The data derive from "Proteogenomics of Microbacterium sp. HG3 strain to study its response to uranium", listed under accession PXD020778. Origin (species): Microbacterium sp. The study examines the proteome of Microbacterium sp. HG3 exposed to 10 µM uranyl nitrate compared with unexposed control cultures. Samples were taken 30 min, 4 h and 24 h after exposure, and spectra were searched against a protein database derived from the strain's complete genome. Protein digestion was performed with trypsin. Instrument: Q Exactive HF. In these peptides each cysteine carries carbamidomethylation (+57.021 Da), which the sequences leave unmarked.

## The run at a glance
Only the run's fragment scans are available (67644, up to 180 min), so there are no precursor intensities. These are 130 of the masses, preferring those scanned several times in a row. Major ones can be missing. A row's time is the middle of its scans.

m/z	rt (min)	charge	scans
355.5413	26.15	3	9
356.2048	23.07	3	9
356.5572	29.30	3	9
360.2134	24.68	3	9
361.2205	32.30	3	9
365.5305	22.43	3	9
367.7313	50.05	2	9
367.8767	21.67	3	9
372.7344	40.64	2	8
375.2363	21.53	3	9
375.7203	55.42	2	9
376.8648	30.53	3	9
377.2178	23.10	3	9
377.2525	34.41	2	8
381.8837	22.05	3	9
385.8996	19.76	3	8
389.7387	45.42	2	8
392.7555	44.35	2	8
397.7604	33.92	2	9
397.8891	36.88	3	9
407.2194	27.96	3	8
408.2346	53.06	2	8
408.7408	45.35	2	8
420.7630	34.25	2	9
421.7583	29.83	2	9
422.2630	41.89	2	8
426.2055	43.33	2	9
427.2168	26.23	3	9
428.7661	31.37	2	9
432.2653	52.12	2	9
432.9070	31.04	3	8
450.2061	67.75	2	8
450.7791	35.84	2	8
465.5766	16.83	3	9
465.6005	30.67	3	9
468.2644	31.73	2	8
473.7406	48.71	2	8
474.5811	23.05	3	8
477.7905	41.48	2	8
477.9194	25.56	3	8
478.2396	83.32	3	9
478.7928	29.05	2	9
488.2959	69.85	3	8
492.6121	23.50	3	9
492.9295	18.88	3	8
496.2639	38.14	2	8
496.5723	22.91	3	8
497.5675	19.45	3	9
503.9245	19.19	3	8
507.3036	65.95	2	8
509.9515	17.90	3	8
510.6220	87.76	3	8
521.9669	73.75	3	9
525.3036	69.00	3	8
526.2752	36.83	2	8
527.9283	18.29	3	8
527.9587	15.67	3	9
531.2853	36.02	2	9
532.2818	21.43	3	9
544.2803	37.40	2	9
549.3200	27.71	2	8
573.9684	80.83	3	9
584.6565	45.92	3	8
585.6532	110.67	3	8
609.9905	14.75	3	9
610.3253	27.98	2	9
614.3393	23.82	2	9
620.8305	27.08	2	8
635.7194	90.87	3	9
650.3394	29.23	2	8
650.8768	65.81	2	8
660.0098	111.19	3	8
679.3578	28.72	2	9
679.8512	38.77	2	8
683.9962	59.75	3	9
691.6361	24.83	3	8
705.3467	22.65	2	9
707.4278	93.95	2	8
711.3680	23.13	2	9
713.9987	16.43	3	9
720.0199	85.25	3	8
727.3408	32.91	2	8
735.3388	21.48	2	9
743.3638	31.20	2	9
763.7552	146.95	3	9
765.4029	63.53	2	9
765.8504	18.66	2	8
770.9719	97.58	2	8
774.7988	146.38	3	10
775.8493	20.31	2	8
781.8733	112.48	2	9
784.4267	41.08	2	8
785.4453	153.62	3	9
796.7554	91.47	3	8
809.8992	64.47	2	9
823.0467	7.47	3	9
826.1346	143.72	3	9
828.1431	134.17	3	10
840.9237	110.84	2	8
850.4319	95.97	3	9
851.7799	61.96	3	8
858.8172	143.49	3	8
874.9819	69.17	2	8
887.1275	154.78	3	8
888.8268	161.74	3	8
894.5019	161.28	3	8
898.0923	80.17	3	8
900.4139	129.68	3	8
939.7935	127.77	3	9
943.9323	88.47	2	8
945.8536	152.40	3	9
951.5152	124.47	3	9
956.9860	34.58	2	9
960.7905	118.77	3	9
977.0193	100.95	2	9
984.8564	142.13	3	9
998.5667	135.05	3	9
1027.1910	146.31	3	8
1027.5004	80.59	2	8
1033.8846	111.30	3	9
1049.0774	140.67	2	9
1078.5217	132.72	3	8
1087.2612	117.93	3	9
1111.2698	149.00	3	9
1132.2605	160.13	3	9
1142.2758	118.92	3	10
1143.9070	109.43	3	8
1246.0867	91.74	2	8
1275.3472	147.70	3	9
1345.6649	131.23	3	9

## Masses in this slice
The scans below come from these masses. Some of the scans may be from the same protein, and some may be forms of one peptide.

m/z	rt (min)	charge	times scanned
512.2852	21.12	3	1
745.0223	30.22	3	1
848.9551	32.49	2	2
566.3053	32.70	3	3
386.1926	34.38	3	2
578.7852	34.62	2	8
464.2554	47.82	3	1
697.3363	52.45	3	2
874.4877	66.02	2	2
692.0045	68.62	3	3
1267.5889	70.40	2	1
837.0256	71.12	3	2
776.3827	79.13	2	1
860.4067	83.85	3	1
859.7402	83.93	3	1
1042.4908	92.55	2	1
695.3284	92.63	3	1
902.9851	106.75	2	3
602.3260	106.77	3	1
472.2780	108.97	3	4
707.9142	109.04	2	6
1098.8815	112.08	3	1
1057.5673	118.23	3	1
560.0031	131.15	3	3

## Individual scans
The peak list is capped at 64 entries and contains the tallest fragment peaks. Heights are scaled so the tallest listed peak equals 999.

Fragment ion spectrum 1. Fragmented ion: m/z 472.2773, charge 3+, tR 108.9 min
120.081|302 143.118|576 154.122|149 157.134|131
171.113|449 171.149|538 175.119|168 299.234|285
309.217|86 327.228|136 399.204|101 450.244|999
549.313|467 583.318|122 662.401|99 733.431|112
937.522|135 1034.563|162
What each peak is:
- 175.119: y1 +R
- 450.244: y4 +GFA
- 549.313: y5 +V
- 662.401: y6 +L
- 733.431: y7 +A
- 937.522: y9 +GF
- 1034.563: y10 +P
- 171.113: b2 +GL
- 143.118: a2
- 399.204: int PPGF
- 120.081: F immonium
Interpretation: GLLPPGFALVGFAR
Conf.: 99%
Protein: Glucose-6-phosphate dehydrogenase (zwf, A0ACD4BAP3, Microbacterium maritypicum)

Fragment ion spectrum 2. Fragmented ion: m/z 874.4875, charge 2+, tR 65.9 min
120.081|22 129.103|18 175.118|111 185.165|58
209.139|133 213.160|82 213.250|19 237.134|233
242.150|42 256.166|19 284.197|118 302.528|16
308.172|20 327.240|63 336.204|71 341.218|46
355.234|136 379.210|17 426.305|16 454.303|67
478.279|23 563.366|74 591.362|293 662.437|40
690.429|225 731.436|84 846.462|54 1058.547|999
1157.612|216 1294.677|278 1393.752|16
What each peak is:
- 175.118: y1 +R
- 731.436: y7
- 846.462: y8 +D
- 1058.547: y10 +PD
- 1157.612: y11 +V
- 1294.677: y12 +H
- 1393.752: y13 +V
- 213.160: b2 +VL
- 284.197: b3 +A
- 355.234: b4 +A
- 454.303: b5 +V
- 591.362: b6 +H
- 690.429: b7 +V
- 185.165: a2
- 327.240: a4
- 426.305: a5
- 563.366: a6
- 662.437: a7
- 209.139: int VH-CO
- 237.134: int VH
- 242.150: int AAV
- 256.166: int LAA
- 308.172: int AVH
- 336.204: int VHV
- 379.210: int AAVH
Interpretation: VLAAVHVPDDLSLATAR
Conf.: 99%
Protein: Glucose-6-phosphate dehydrogenase (zwf, A0ACD4BAP3, Microbacterium maritypicum)

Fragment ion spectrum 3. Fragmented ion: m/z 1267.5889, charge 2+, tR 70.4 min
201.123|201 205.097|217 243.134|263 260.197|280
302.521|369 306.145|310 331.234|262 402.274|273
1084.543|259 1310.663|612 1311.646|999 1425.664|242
What each peak is:
- 260.197: y2 +IK
- 331.234: y3 +A
- 402.274: y4 +A
- 1084.543: y10
- 1310.663: y12 +PE
- 201.123: b2 +VT
- 205.097: int GF
- 243.134: int LE
- 306.145: int TGF
Interpretation: VTGFLEEEGM[Oxidation]NPESTTETYAAIK with an M+1 precursor
Conf.: 75%
Also possible: VTGFLEEEGM[Oxidation]N[Deamidated]PESTTETYAAIK (confidence 10%)
Deamidation and a 13C precursor both add about 1 Da.
Protein: Glucose-6-phosphate dehydrogenase (zwf, A0ACD4BAP3, Microbacterium maritypicum)

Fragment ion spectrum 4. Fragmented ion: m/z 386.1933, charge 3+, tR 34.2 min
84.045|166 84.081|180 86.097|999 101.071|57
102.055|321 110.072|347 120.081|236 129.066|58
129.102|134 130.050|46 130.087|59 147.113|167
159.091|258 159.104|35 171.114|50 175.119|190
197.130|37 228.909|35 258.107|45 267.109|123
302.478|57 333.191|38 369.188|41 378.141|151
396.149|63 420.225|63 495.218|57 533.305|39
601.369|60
What each peak is:
- 147.113: y1 +K
- 333.191: y2 +W
- 420.225: y3 +S
- 533.305: y4 +L
- 267.109: b2 +HE
- 396.149: b3 +E
- 495.218: b4 +V
- 129.102: y1-H2O
- 130.087: y1-NH3
- 378.141: b3-H2O
- 84.045: E-H2O immonium
- 84.081: K-NH3 immonium
- 86.097: L/I immonium
- 102.055: E immonium
- 110.072: H immonium
- 159.091: W immonium
Interpretation: HEEVELSWK
Conf.: 99%
Protein: Glucose-6-phosphate dehydrogenase (zwf, A0ACD4BAP3, Microbacterium maritypicum)

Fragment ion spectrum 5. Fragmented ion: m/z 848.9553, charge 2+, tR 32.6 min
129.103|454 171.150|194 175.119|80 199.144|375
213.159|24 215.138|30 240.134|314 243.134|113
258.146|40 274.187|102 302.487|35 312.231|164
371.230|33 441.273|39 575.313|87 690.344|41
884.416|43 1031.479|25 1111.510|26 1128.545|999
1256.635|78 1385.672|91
What each peak is:
- 175.119: y1 +R
- 575.313: y5
- 690.344: y6 +D
- 884.416: y8 +GH
- 1031.479: y9 +F
- 1128.545: y10 +P
- 1256.635: y11 +K
- 1385.672: y12 +E
- 199.144: b2 +VV
- 312.231: b3 +I
- 441.273: b4 +E
- 1111.510: y10-NH3
- 171.150: a2
- 213.159: int VI
- 215.138: int IE-CO
- 240.134: int EK-H2O
- 243.134: int IE
- 258.146: int EK
- 371.230: int IEK
Interpretation: VVIEKPFGHDLESAR
Conf.: 99%
Protein: Glucose-6-phosphate dehydrogenase (zwf, A0ACD4BAP3, Microbacterium maritypicum)

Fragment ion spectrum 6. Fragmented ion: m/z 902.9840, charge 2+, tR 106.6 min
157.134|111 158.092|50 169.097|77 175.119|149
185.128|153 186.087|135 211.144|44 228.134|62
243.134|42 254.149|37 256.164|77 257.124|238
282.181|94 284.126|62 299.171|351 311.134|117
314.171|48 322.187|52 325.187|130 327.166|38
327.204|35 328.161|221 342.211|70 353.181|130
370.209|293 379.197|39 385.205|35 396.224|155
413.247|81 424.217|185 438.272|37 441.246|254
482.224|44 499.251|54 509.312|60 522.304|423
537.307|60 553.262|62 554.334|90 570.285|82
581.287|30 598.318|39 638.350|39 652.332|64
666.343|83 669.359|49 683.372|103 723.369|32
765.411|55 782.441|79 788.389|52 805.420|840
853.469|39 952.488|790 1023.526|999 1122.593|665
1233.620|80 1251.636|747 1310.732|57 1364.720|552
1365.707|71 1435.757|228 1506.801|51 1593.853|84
What each peak is:
- 175.119: y1 +R
- 322.187: y2 +F
- 522.304: y4 +SI
- 805.420: y7 +PAD
- 952.488: y8 +F
- 1023.526: y9 +A
- 1122.593: y10 +V
- 1251.636: y11 +E
- 1364.720: y12 +L
- 1435.757: y13 +A
- 1506.801: y14 +A
- 185.128: b2 +AL
- 299.171: b3 +N
- 370.209: b4 +A
- 441.246: b5 +A
- 554.334: b6 +L
- 683.372: b7 +E
- 782.441: b8 +V
- 158.092: y1-NH3
- 788.389: y7-NH3
- 1233.620: y11-H2O
- 353.181: b4-NH3
- 424.217: b5-NH3
- 537.307: b6-NH3
- 666.343: b7-NH3
- 765.411: b8-NH3
- 157.134: a2
- 342.211: a4
- 413.247: a5
- 169.097: int PA
- 186.087: int NA
- 228.134: int LN
- 243.134: int LE
- 256.164: int AAL
- 257.124: int NAA
- 284.126: int PAD
- 314.171: int ALE
- 385.205: int AALE
Interpretation: ALNAALEVAFPADSIFR
Conf.: 99%
Protein: Glucose-6-phosphate dehydrogenase (zwf, A0ACD4BAP3, Microbacterium maritypicum)

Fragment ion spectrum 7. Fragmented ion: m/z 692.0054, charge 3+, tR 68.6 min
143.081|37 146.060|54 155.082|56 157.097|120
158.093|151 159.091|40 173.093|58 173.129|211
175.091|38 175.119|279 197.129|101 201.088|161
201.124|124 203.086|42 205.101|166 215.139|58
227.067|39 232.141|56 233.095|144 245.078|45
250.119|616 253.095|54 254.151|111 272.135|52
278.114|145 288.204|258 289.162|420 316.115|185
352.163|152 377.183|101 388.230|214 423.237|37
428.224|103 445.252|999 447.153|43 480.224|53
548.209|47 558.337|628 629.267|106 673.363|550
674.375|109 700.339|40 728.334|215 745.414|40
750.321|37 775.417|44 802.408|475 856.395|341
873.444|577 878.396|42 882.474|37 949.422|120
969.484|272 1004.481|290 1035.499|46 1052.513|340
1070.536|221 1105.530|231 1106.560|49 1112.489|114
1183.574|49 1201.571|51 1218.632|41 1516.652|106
What each peak is:
- 175.119: y1 +R
- 232.141: y2 +G
- 289.162: y3 +G
- 388.230: y4 +V
- 445.252: y5 +G
- 558.337: y6 +I
- 673.363: y7 +D
- 802.408: y8 +E
- 873.444: y9 +A
- 1004.481: y10 +M
- 1105.530: y11 +T
- 278.114: b2 +NY
- 377.183: b3 +V
- 629.267: b5 +DH
- 728.334: b6 +V
- 856.395: b7 +Q
- 969.484: b8 +I
- 1070.536: b9 +T
- 1201.571: b10 +M
- 158.093: y1-NH3
- 272.135: y3-NH3
- 428.224: y5-NH3
- 1052.513: b9-H2O
- 750.321: b13-NH3²⁺
- 250.119: a2
- 700.339: a6
- 157.097: int GV
- 173.093: int AE-CO
- 175.091: int MA-CO
- 197.129: int IT-H2O
- 201.088: int AE
- 203.086: int MA
- 205.101: int TM-CO
- 215.139: int IT
- 227.067: int ED-H2O
- 233.095: int TM
- 245.078: int ED
- 253.095: int DH
- 316.115: int AED
- 352.163: int VDH
- 447.153: int MAED
- 480.224: int DHVQ
Interpretation: NYVDHVQITMAEDIGVGGR
Conf.: 99%
Protein: Glucose-6-phosphate dehydrogenase (zwf, A0ACD4BAP3, Microbacterium maritypicum)

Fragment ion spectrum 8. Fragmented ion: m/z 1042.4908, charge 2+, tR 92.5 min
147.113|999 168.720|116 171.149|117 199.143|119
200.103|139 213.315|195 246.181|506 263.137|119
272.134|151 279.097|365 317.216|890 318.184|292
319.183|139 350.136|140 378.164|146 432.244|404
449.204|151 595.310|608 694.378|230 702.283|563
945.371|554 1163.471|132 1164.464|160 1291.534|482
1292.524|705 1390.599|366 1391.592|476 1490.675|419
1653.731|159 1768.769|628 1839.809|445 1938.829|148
What each peak is:
- 147.113: y1 +K
- 246.181: y2 +V
- 317.216: y3 +A
- 432.244: y4 +D
- 595.310: y5 +Y
- 694.378: y6 +V
- 272.134: b2 +RD
- 702.283: b5 +WED
- 945.371: b7 +QD
- 1163.471: b9 +FA
- 1291.534: b10 +Q
- 1390.599: b11 +V
- 171.149: int VV-CO
- 199.143: int VV
- 200.103: int AQ
- 263.137: int VY
- 279.097: int YD
- 350.136: int YDA
- 378.164: int VYD
- 449.204: int VYDA
- 1391.592: b11 isotope
Interpretation: RDWEDQDFAQVVYDAVK
Conf.: 99%
Protein: Glucose-6-phosphate dehydrogenase (zwf, A0ACD4BAP3, Microbacterium maritypicum)

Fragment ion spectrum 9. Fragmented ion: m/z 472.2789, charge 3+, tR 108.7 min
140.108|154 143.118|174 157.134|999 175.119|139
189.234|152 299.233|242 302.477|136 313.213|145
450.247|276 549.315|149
Same precursor as scan 1 and at about the same time. The peaks in common include scan 1's y1, y4 and y5.
What each peak is:
- 175.119: y1 +R
- 450.247: y4 +GFA
- 549.315: y5 +V
- 143.118: a2
Interpretation: GLLPPGFALVGFAR
Conf.: 60%
Protein: Glucose-6-phosphate dehydrogenase (zwf, A0ACD4BAP3, Microbacterium maritypicum), if the peptide is right

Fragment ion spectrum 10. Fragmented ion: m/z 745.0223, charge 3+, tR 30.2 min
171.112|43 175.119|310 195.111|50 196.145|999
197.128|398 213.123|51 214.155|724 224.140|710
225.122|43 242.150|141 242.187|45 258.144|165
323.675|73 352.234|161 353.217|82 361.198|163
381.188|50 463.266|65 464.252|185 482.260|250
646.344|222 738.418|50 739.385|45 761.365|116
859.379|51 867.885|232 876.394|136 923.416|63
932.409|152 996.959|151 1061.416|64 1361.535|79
What each peak is:
- 175.119: y1 +R
- 361.198: y2 +W
- 646.344: y4 +ER
- 323.675: y4²⁺
- 761.365: y5 +D
- 381.188: y5²⁺
- 876.394: y6 +D
- 867.885: y15²⁺
- 932.409: y16²⁺ +E
- 242.150: b2 +QL
- 1361.535: y11-NH3
- 224.140: b2-H2O
- 225.122: b2-NH3
- 352.234: b3-H2O
- 353.217: b3-NH3
- 482.260: b4-NH3
- 738.418: b7-H2O
- 214.155: a2
- 171.112: int GL
- 242.187: int LK
- 258.144: int KE
Interpretation: QLKESGLVGENSDDDERWR
Conf.: 90%
Protein: Glucose-6-phosphate dehydrogenase (zwf, A0ACD4BAP3, Microbacterium maritypicum)

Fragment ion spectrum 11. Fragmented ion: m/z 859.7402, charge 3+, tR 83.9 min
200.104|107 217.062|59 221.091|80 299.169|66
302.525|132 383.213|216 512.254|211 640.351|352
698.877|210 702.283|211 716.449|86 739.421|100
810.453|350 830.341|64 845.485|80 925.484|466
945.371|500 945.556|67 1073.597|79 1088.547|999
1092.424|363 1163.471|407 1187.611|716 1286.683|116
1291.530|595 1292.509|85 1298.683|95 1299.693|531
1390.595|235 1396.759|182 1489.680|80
Against scan 8, the neutral mass is about 493.23 Da heavier. The peaks in common include scan 8's b5, b7, b9, b10 and b11. Shifted by that mass: that scan's y1 to 640.351 (y5 here), y2 to 739.421 (y6 here), y3 to 810.453 (y7 here), y4 to 925.484 (y8 here), y5 to 1088.547 (y9 here).
What each peak is:
- 383.213: y3 +HAR
- 512.254: y4 +E
- 640.351: y5 +K
- 739.421: y6 +V
- 810.453: y7 +A
- 925.484: y8 +D
- 1088.547: y9 +Y
- 1187.611: y10 +V
- 1286.683: y11 +V
- 702.283: b5
- 830.341: b6 +Q
- 945.371: b7 +D
- 1092.424: b8 +F
- 1163.471: b9 +A
- 1291.530: b10 +Q
- 1390.595: b11 +V
- 1489.680: b12 +V
- 698.877: y12-H2O²⁺
- 200.104: int AQ
- 299.169: int AQV
Interpretation: RDWEDQDFAQVVYDAVKEHAR
Conf.: 99%
Protein: Glucose-6-phosphate dehydrogenase (zwf, A0ACD4BAP3, Microbacterium maritypicum)

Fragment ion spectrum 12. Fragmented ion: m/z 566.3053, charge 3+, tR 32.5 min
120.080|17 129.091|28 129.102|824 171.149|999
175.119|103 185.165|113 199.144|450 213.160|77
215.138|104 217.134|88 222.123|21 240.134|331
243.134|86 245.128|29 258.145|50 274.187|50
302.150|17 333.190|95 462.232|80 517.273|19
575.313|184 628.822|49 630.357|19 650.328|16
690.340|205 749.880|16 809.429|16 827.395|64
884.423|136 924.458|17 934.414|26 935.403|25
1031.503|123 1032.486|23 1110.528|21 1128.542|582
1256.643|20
The same neutral mass as scan 5, in a different charge state and at about the same time. The peaks in common include scan 5's b2, y1, y5, y6, y8, y9, y10 and y11.
What each peak is:
- 175.119: y1 +R
- 333.190: y3 +SA
- 462.232: y4 +E
- 575.313: y5 +L
- 690.340: y6 +D
- 827.395: y7 +H
- 884.423: y8 +G
- 1031.503: y9 +F
- 1128.542: y10 +P
- 1256.643: y11 +K
- 628.822: y11²⁺
- 749.880: y13²⁺ +IE
- 199.144: b2 +VV
- 1110.528: y10-H2O
- 171.149: a2
- 185.165: int VI-CO
- 213.160: int VI
- 215.138: int IE-CO
- 217.134: int PF-CO
- 240.134: int EK-H2O
- 243.134: int IE
- 245.128: int PF
- 258.145: int EK
- 302.150: int PFG
- 120.080: F immonium
Interpretation: VVIEKPFGHDLESAR
Conf.: 99%
Protein: Glucose-6-phosphate dehydrogenase (zwf, A0ACD4BAP3, Microbacterium maritypicum)

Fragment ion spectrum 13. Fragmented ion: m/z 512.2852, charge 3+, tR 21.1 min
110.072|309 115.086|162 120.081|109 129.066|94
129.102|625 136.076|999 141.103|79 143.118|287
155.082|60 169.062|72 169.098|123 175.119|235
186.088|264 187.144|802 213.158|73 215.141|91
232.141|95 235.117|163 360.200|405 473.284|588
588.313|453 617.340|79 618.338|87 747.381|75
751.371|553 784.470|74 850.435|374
What each peak is:
- 175.119: y1 +R
- 360.200: y3 +AN
- 473.284: y4 +L
- 588.313: y5 +D
- 751.371: y6 +Y
- 850.435: y7 +V
- 129.102: b2²⁺ +KK
- 784.470: b7
- 141.103: int PA-CO
- 169.098: int PA
- 186.088: int AN
- 136.076: Y immonium
Interpretation: KKLM[Oxidation]PAVYDLANR
Conf.: 99%
Protein: Glucose-6-phosphate dehydrogenase (zwf, A0ACD4BAP3, Microbacterium maritypicum)

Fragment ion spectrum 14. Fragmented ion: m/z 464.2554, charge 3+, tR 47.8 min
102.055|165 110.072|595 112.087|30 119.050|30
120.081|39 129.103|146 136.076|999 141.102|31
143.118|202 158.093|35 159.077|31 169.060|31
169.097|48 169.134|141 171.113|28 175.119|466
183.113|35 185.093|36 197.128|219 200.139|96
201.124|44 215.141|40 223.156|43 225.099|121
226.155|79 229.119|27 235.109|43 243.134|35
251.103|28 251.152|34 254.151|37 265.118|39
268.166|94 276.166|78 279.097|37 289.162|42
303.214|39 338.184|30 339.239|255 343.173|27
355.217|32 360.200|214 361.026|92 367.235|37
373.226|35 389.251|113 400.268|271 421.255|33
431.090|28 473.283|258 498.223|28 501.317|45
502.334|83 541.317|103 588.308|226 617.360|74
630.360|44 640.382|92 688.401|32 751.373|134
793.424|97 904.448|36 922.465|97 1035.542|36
Against scan 13, this peptide measures about 144.09 Da lighter. Shared peaks include that scan's y1, y3, y4, y5 and y6. Shifted by that mass: scan 13's b7 to 640.382 (b6 here).
What each peak is:
- 175.119: y1 +R
- 289.162: y2 +N
- 360.200: y3 +A
- 473.283: y4 +L
- 588.308: y5 +D
- 751.373: y6 +Y
- 373.226: b3 +KLM
- 541.317: b5 +PA
- 640.382: b6 +V
- 158.093: y1-NH3
- 343.173: y3-NH3
- 904.448: y8-NH3
- 355.217: b3-H2O
- 268.166: int PAV
- 112.087: R-NH3 immonium
- 136.076: Y immonium
Interpretation: KLMPAVYDLANR
Conf.: 99%
Protein: Glucose-6-phosphate dehydrogenase (zwf, A0ACD4BAP3, Microbacterium maritypicum)

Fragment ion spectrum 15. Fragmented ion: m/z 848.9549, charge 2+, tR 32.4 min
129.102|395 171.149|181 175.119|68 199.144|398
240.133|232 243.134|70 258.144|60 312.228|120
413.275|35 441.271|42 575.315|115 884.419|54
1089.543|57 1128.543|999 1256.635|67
The same precursor as scan 5 and at about the same time. The peaks in common include that scan's b2, b3, b4, y1, y5, y8, y10 and y11.
What each peak is:
- 175.119: y1 +R
- 575.315: y5
- 884.419: y8 +GHD
- 1128.543: y10 +PF
- 1256.635: y11 +K
- 199.144: b2 +VV
- 312.228: b3 +I
- 441.271: b4 +E
- 171.149: a2
- 413.275: a4
- 240.133: int EK-H2O
- 243.134: int IE
- 258.144: int EK
Interpretation: VVIEKPFGHDLESAR
Conf.: 99%
Protein: Glucose-6-phosphate dehydrogenase (zwf, A0ACD4BAP3, Microbacterium maritypicum)

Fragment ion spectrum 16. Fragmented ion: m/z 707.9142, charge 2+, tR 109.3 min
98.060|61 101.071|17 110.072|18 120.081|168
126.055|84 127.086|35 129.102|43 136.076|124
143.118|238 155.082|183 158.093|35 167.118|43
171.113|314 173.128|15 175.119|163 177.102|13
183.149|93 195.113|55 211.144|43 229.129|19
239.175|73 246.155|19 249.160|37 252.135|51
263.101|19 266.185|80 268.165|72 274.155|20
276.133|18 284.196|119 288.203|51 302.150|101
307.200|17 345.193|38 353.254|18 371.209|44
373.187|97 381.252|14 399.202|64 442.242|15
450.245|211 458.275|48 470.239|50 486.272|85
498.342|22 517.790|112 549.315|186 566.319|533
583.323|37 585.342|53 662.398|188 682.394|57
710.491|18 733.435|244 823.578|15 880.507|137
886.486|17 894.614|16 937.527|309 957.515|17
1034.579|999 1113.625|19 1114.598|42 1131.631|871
Same neutral mass as scan 1, at another charge and at about the same time. Recurring here: scan 1's b2, y1, y4, y5, y6, y7, y9 and y10.
What each peak is:
- 175.119: y1 +R
- 246.155: y2 +A
- 450.245: y4 +GF
- 549.315: y5 +V
- 662.398: y6 +L
- 733.435: y7 +A
- 880.507: y8 +F
- 937.527: y9 +G
- 1034.579: y10 +P
- 517.790: y10²⁺
- 1131.631: y11 +P
- 566.319: y11²⁺
- 171.113: b2 +GL
- 284.196: b3 +L
- 381.252: b4 +P
- 682.394: b7 +PGF
- 158.093: y1-NH3
- 229.129: y2-NH3
- 1114.598: y11-NH3
- 266.185: b3-H2O
- 143.118: a2
- 353.254: a4
- 127.086: int PG-CO
- 155.082: int PG
- 167.118: int PP-CO
- 183.149: int LP-CO
- 195.113: int PP
- 211.144: int LP
- 252.135: int PPG
- 276.133: int GFA
- 302.150: int PGF
- 373.187: int PGFA
- 399.202: int PPGF
- 470.239: int PPGFA
- 486.272: int PGFAL
- 583.323: int PPGFAL
- 585.342: int PGFALV
- 120.081: F immonium
Interpretation: GLLPPGFALVGFAR
Conf.: 99%
Protein: Glucose-6-phosphate dehydrogenase (zwf, A0ACD4BAP3, Microbacterium maritypicum)

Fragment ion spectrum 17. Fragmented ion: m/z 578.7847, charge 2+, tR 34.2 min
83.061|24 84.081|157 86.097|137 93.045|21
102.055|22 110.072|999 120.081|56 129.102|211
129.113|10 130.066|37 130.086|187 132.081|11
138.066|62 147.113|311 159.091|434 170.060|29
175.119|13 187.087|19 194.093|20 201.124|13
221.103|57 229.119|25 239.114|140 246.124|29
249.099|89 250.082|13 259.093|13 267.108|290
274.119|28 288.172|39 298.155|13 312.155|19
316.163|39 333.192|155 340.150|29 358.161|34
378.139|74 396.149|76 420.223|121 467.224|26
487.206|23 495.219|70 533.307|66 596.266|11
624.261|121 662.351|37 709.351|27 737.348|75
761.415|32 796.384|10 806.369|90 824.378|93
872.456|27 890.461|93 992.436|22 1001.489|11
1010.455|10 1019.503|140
The same neutral mass as scan 4, in a different charge state and at about the same time. Recurring here: that scan's b2, b3, b4, y1, y2, y3 and y4.
What each peak is:
- 147.113: y1 +K
- 333.192: y2 +W
- 420.223: y3 +S
- 533.307: y4 +L
- 662.351: y5 +E
- 761.415: y6 +V
- 890.461: y7 +E
- 1019.503: y8 +E
- 267.108: b2 +HE
- 396.149: b3 +E
- 495.219: b4 +V
- 624.261: b5 +E
- 737.348: b6 +L
- 824.378: b7 +S
- 1010.455: b8 +W
- 129.102: y1-H2O
- 130.086: y1-NH3
- 316.163: y2-NH3
- 872.456: y7-H2O
- 1001.489: y8-H2O
- 249.099: b2-H2O
- 378.139: b3-H2O
- 806.369: b7-H2O
- 239.114: a2
- 467.224: a4
- 596.266: a5
- 709.351: a6
- 796.384: a7
- 201.124: int LS
- 229.119: int EV
- 246.124: int SW-CO
- 259.093: int EE
- 274.119: int SW
- 340.150: int EEV-H2O
- 358.161: int EEV
- 487.206: int EEVE
- 84.081: K-NH3 immonium
- 86.097: L/I immonium
- 102.055: E immonium
- 110.072: H immonium
- 159.091: W immonium
Interpretation: HEEVELSWK
Conf.: 99%
Protein: Glucose-6-phosphate dehydrogenase (zwf, A0ACD4BAP3, Microbacterium maritypicum)

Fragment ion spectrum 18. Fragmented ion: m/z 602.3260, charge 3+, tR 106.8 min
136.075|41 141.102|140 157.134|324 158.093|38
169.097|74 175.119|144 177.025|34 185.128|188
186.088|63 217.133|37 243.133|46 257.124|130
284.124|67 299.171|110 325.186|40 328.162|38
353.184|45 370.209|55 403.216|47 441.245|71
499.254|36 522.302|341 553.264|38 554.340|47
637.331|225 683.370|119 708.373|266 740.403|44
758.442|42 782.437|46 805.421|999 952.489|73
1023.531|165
The same neutral mass as scan 6, at another charge and at about the same time. Recurring here: that scan's b5, b7, b8, y1, y4, y7, y8 and y9.
What each peak is:
- 175.119: y1 +R
- 522.302: y4 +SIF
- 637.331: y5 +D
- 708.373: y6 +A
- 805.421: y7 +P
- 403.216: y7²⁺
- 952.489: y8 +F
- 1023.531: y9 +A
- 185.128: b2 +AL
- 299.171: b3 +N
- 370.209: b4 +A
- 441.245: b5 +A
- 683.370: b7 +LE
- 782.437: b8 +V
- 158.093: y1-NH3
- 353.184: b4-NH3
- 157.134: a2
- 141.102: int PA-CO
- 169.097: int PA
- 186.088: int NA
- 243.133: int LE
- 257.124: int NAA
- 284.124: int PAD
Interpretation: ALNAALEVAFPADSIFR
Conf.: 99%
Protein: Glucose-6-phosphate dehydrogenase (zwf, A0ACD4BAP3, Microbacterium maritypicum)

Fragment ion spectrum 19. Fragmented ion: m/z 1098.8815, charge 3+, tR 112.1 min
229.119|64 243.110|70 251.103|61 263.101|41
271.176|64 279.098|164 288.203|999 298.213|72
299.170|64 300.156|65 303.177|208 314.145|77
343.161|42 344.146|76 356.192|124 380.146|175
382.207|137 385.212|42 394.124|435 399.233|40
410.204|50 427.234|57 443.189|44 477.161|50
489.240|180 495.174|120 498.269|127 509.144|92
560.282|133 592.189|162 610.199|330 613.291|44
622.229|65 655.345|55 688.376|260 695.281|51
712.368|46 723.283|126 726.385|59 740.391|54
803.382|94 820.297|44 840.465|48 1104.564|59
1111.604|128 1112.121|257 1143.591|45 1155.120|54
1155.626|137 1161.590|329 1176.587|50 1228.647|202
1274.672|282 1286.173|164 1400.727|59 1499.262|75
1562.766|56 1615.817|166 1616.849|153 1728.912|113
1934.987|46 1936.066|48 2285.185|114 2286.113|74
What each peak is:
- 288.203: y2 +IR
- 1111.604: y20²⁺
- 1155.120: y21²⁺ +S
- 1228.647: y22²⁺ +F
- 1286.173: y23²⁺ +D
- 380.146: b3 +TDY
- 495.174: b4 +D
- 610.199: b5 +D
- 723.283: b6 +I
- 271.176: y2-NH3
- 477.161: b4-H2O
- 592.189: b5-H2O
- 820.297: b7-H2O
- 344.146: int DDI
- 394.124: int DYD
- 1155.626: y21²⁺ isotope
Interpretation: TDYDDIDFSPIQALTEGEVITQSPVRDIR with an M+1 precursor
Conf.: 90%

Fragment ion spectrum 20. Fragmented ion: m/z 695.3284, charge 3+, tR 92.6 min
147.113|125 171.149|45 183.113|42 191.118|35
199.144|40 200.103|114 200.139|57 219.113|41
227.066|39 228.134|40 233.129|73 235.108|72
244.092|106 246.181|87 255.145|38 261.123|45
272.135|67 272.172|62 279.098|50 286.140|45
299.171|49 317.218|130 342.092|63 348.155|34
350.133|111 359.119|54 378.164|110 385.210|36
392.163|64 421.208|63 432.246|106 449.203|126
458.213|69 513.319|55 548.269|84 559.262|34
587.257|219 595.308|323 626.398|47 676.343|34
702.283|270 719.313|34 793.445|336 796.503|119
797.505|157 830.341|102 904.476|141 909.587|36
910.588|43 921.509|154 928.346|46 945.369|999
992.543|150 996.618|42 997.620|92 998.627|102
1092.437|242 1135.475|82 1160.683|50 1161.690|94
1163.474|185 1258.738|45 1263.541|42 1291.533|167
Same neutral mass as scan 8, at another charge and at about the same time. Shared peaks include scan 8's b7, b9, b10, y1, y2, y3, y4 and y5.
What each peak is:
- 147.113: y1 +K
- 246.181: y2 +V
- 317.218: y3 +A
- 432.246: y4 +D
- 595.308: y5 +Y
- 793.445: y7 +VV
- 921.509: y8 +Q
- 992.543: y9 +A
- 272.135: b2 +RD
- 458.213: b3 +W
- 587.257: b4 +E
- 702.283: b5 +D
- 830.341: b6 +Q
- 945.369: b7 +D
- 1092.437: b8 +F
- 1163.474: b9 +A
- 1291.533: b10 +Q
- 904.476: y8-NH3
- 928.346: b7-NH3
- 559.262: a4
- 1135.475: a9
- 1263.541: a10
- 171.149: int VV-CO
- 191.118: int FA-CO
- 199.144: int VV
- 200.103: int AQ
- 200.139: int QV-CO
- 219.113: int FA
- 228.134: int QV
- 244.092: int DQ
- 279.098: int YD
- 286.140: int DAV
- 299.171: int AQV
- 350.133: int YDA
- 359.119: int DQD
- 378.164: int VYD
- 449.203: int VYDA
Interpretation: RDWEDQDFAQVVYDAVK
Conf.: 99%
Protein: Glucose-6-phosphate dehydrogenase (zwf, A0ACD4BAP3, Microbacterium maritypicum)
Probably co-isolated: MPYSIGLLGAIPR/2 at m/z 694.39, with y2 272.172, b3 392.163, y6 626.398, y8 796.503, y9 909.587, y10 996.618

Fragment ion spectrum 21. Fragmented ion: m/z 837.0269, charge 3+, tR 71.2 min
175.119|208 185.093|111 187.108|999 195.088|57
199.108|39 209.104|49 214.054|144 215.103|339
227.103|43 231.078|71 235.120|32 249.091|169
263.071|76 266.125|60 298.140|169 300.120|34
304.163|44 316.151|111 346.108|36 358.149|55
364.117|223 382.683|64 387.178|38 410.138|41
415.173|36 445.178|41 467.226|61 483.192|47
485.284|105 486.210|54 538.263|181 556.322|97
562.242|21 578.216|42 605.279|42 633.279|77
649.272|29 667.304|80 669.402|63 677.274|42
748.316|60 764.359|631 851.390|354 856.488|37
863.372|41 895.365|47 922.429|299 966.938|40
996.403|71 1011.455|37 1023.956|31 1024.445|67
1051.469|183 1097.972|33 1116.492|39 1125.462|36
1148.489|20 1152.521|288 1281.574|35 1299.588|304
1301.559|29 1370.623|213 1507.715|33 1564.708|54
What each peak is:
- 175.119: y1 +R
- 304.163: y2 +E
- 467.226: y3 +Y
- 538.263: y4 +A
- 667.304: y5 +E
- 764.359: y6 +P
- 382.683: y6²⁺
- 851.390: y7 +S
- 922.429: y8 +A
- 1051.469: y9 +E
- 1152.521: y10 +T
- 1299.588: y11 +F
- 1370.623: y12 +A
- 1564.708: y14 +GH
- 1023.956: y18²⁺
- 215.103: b2 +DV
- 316.151: b3 +T
- 578.216: b5 +M[Oxidation]D
- 1281.574: y11-H2O
- 298.140: b3-H2O
- 445.178: b4-H2O
- 187.108: a2
- 185.093: int SP
- 195.088: int GH
- 199.108: int PE-CO
- 209.104: int HA
- 227.103: int PE
- 231.078: int TM[Oxidation]-H2O
- 249.091: int TM[Oxidation]
- 263.071: int M[Oxidation]D
- 266.125: int GHA
- 346.108: int TM[Oxidation]D-H2O
- 364.117: int TM[Oxidation]D
- 410.138: int M[Oxidation]DF
- 415.173: int GYGH
- 483.192: int DFGY
Interpretation: DVTM[Oxidation]DFGYGHAFTEASPEAYER
Conf.: 99%
Protein: Glucose-6-phosphate dehydrogenase (zwf, A0ACD4BAP3, Microbacterium maritypicum)

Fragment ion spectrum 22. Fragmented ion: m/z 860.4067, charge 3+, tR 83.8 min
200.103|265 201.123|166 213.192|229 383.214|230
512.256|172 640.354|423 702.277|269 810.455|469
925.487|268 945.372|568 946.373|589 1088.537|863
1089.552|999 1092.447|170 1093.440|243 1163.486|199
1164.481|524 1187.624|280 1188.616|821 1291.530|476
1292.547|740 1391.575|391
What each peak is:
- 383.214: y3 +HAR
- 512.256: y4 +E
- 640.354: y5 +K
- 810.455: y7 +AV
- 925.487: y8 +D
- 1088.537: y9 +Y
- 1187.624: y10 +V
- 702.277: b5
- 945.372: b7 +QD
- 1092.447: b8 +F
- 1163.486: b9 +A
- 1291.530: b10 +Q
- 200.103: int AQ
- 946.373: b7 isotope
- 1164.481: b9 isotope
Interpretation: RDWEDQDFAQVVYDAVKEHAR with an M+2 precursor
Conf.: 95%
Protein: Glucose-6-phosphate dehydrogenase (zwf, A0ACD4BAP3, Microbacterium maritypicum)

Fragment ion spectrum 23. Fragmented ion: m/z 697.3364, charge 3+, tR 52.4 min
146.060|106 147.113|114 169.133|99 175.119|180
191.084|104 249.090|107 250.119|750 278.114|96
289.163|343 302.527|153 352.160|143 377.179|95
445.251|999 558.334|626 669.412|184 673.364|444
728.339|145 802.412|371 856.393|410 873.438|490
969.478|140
Relative to scan 7, this peptide measures about 15.99 Da heavier. The peaks in common include scan 7's b8, y1, y3, y5, y6, y7, y8 and y9.
What each peak is:
- 175.119: y1 +R
- 289.163: y3 +GG
- 445.251: y5 +GV
- 558.334: y6 +I
- 673.364: y7 +D
- 802.412: y8 +E
- 873.438: y9 +A
- 278.114: b2 +NY
- 377.179: b3 +V
- 728.339: b6 +DHV
- 856.393: b7 +Q
- 969.478: b8 +I
- 250.119: a2
- 249.090: int TM[Oxidation]
- 352.160: int VDH
Interpretation: NYVDHVQITM[Oxidation]AEDIGVGGR
Conf.: 99%
Protein: Glucose-6-phosphate dehydrogenase (zwf, A0ACD4BAP3, Microbacterium maritypicum)

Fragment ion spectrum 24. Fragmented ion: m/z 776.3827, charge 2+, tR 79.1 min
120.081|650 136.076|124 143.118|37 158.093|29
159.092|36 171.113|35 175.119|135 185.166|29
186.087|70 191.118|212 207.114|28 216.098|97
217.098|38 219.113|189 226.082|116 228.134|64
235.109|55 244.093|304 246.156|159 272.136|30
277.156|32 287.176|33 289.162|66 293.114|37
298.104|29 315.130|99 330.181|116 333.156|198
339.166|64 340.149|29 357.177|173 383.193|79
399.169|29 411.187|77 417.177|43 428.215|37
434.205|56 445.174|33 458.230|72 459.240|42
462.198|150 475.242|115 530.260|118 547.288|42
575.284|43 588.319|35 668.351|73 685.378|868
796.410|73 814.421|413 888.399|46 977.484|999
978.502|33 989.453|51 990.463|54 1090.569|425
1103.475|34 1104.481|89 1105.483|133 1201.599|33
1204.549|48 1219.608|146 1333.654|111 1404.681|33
What each peak is:
- 175.119: y1 +R
- 289.162: y2 +N
- 475.242: y3 +W
- 588.319: y4 +I
- 685.378: y5 +P
- 814.421: y6 +E
- 977.484: y7 +Y
- 1090.569: y8 +L
- 1219.608: y9 +E
- 1333.654: y10 +N
- 1404.681: y11 +A
- 219.113: b2 +FA
- 333.156: b3 +N
- 462.198: b4 +E
- 575.284: b5 +L
- 158.093: y1-NH3
- 272.136: y2-NH3
- 668.351: y5-NH3
- 796.410: y6-H2O
- 1201.599: y9-H2O
- 445.174: b4-NH3
- 191.118: a2
- 434.205: a4
- 547.288: a5
- 186.087: int AN
- 216.098: int NE-CO
- 226.082: int NE-H2O
- 244.093: int NE
- 277.156: int LY
- 293.114: int YE
- 315.130: int ANE
- 339.166: int NEL-H2O
- 357.177: int NEL
- 428.215: int ANEL
- 120.081: F immonium
- 136.076: Y immonium
- 159.092: W immonium
Interpretation: FANELYEPIWNR
Conf.: 99%
Protein: Glucose-6-phosphate dehydrogenase (zwf, A0ACD4BAP3, Microbacterium maritypicum)

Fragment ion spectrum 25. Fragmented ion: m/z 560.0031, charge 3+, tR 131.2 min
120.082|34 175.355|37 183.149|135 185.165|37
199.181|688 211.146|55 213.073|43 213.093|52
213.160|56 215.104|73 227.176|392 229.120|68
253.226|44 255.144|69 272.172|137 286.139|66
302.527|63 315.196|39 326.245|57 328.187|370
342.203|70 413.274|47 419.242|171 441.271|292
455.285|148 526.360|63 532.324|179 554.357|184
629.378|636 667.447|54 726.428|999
What each peak is:
- 272.172: y2 +PR
- 419.242: y3 +F
- 532.324: y4 +L
- 629.378: y5 +P
- 315.196: y5²⁺
- 726.428: y6 +P
- 227.176: b2 +LI
- 455.285: b4 +LD
- 554.357: b5 +V
- 667.447: b6 +L
- 255.144: y2-NH3
- 199.181: a2
- 526.360: a5
- 183.149: int PL-CO
- 185.165: int VL-CO
- 211.146: int PL
- 213.160: int VL
- 215.104: int DV
- 229.120: int LD
- 286.139: int LGD
- 326.245: int VLL
- 328.187: int LDV
- 342.203: int ILD
- 441.271: int ILDV
- 120.082: F immonium
Interpretation: LILDVLLGDPPLFPR
Conf.: 99%
Protein: Glucose-6-phosphate dehydrogenase (zwf, A0ACD4BAP3, Microbacterium maritypicum)

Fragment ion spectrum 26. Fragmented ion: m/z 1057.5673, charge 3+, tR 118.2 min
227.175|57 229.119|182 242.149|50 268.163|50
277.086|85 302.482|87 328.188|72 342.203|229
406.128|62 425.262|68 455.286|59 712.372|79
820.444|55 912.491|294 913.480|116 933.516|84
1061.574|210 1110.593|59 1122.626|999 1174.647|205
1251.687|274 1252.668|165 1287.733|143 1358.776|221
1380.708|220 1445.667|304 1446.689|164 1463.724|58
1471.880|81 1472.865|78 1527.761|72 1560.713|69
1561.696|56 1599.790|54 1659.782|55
What each peak is:
- 425.262: y3 +HLR
- 712.372: y6 +SAE
- 912.491: y8 +SL
- 1122.626: y10 +PI
- 1251.687: y11 +E
- 1380.708: y12 +E
- 1527.761: y13 +M[Oxidation]
- 328.188: b3 +DVI
- 820.444: b7
- 933.516: b8 +L
- 1061.574: b9 +Q
- 1174.647: b10 +L
- 1287.733: b11 +L
- 1358.776: b12 +A
- 1471.880: b13 +L
- 1110.593: y20-H2O²⁺
- 227.175: int LL
- 242.149: int IQ
- 277.086: int M[Oxidation]E
- 406.128: int M[Oxidation]EE
Interpretation: DVIQNHLLQLLALTAM[Oxidation]EEPISLSAEHLR
Conf.: 98%
Protein: Glucose-6-phosphate dehydrogenase (zwf, A0ACD4BAP3, Microbacterium maritypicum)

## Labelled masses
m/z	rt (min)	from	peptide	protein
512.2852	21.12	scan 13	KKLM[Oxidation]PAVYDLANR	zwf
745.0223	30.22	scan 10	QLKESGLVGENSDDDERWR	zwf
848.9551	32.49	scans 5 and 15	VVIEKPFGHDLESAR	zwf
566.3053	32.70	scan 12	VVIEKPFGHDLESAR	zwf
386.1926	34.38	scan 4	HEEVELSWK	zwf
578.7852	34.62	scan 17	HEEVELSWK	zwf
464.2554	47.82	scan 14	KLMPAVYDLANR	zwf
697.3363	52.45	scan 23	NYVDHVQITM[Oxidation]AEDIGVGGR	zwf
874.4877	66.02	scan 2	VLAAVHVPDDLSLATAR	zwf
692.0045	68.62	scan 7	NYVDHVQITMAEDIGVGGR	zwf
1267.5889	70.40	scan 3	VTGFLEEEGM[Oxidation]NPESTTETYAAIK with an M+1 precursor (uncertain)	zwf
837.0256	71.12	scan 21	DVTM[Oxidation]DFGYGHAFTEASPEAYER	zwf
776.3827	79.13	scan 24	FANELYEPIWNR	zwf
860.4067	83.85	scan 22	RDWEDQDFAQVVYDAVKEHAR with an M+2 precursor	zwf
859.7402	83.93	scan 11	RDWEDQDFAQVVYDAVKEHAR	zwf
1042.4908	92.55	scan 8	RDWEDQDFAQVVYDAVK	zwf
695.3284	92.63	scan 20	RDWEDQDFAQVVYDAVK	zwf
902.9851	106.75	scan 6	ALNAALEVAFPADSIFR	zwf
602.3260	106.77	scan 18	ALNAALEVAFPADSIFR	zwf
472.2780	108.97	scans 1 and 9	GLLPPGFALVGFAR	zwf
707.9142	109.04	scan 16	GLLPPGFALVGFAR	zwf
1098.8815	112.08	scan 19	TDYDDIDFSPIQALTEGEVITQSPVRDIR with an M+1 precursor	-
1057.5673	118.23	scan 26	DVIQNHLLQLLALTAM[Oxidation]EEPISLSAEHLR	zwf
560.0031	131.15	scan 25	LILDVLLGDPPLFPR	zwf

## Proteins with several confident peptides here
- Scans 1, 2, 3, 4, 5, 6, 7, 8, 10, 11, 12, 13, 14, 15, 16, 17, 18, 20, 21, 22, 23, 24, 25 and 26: 16 peptides of Glucose-6-phosphate dehydrogenase (zwf, A0ACD4BAP3, Microbacterium maritypicum). These scans cover residues 41-88, 153-171, 173-204, 222-252, 264-291, 297-313, 326-348 and 428-473 of its 516 residues. Scan 9 may belong here too.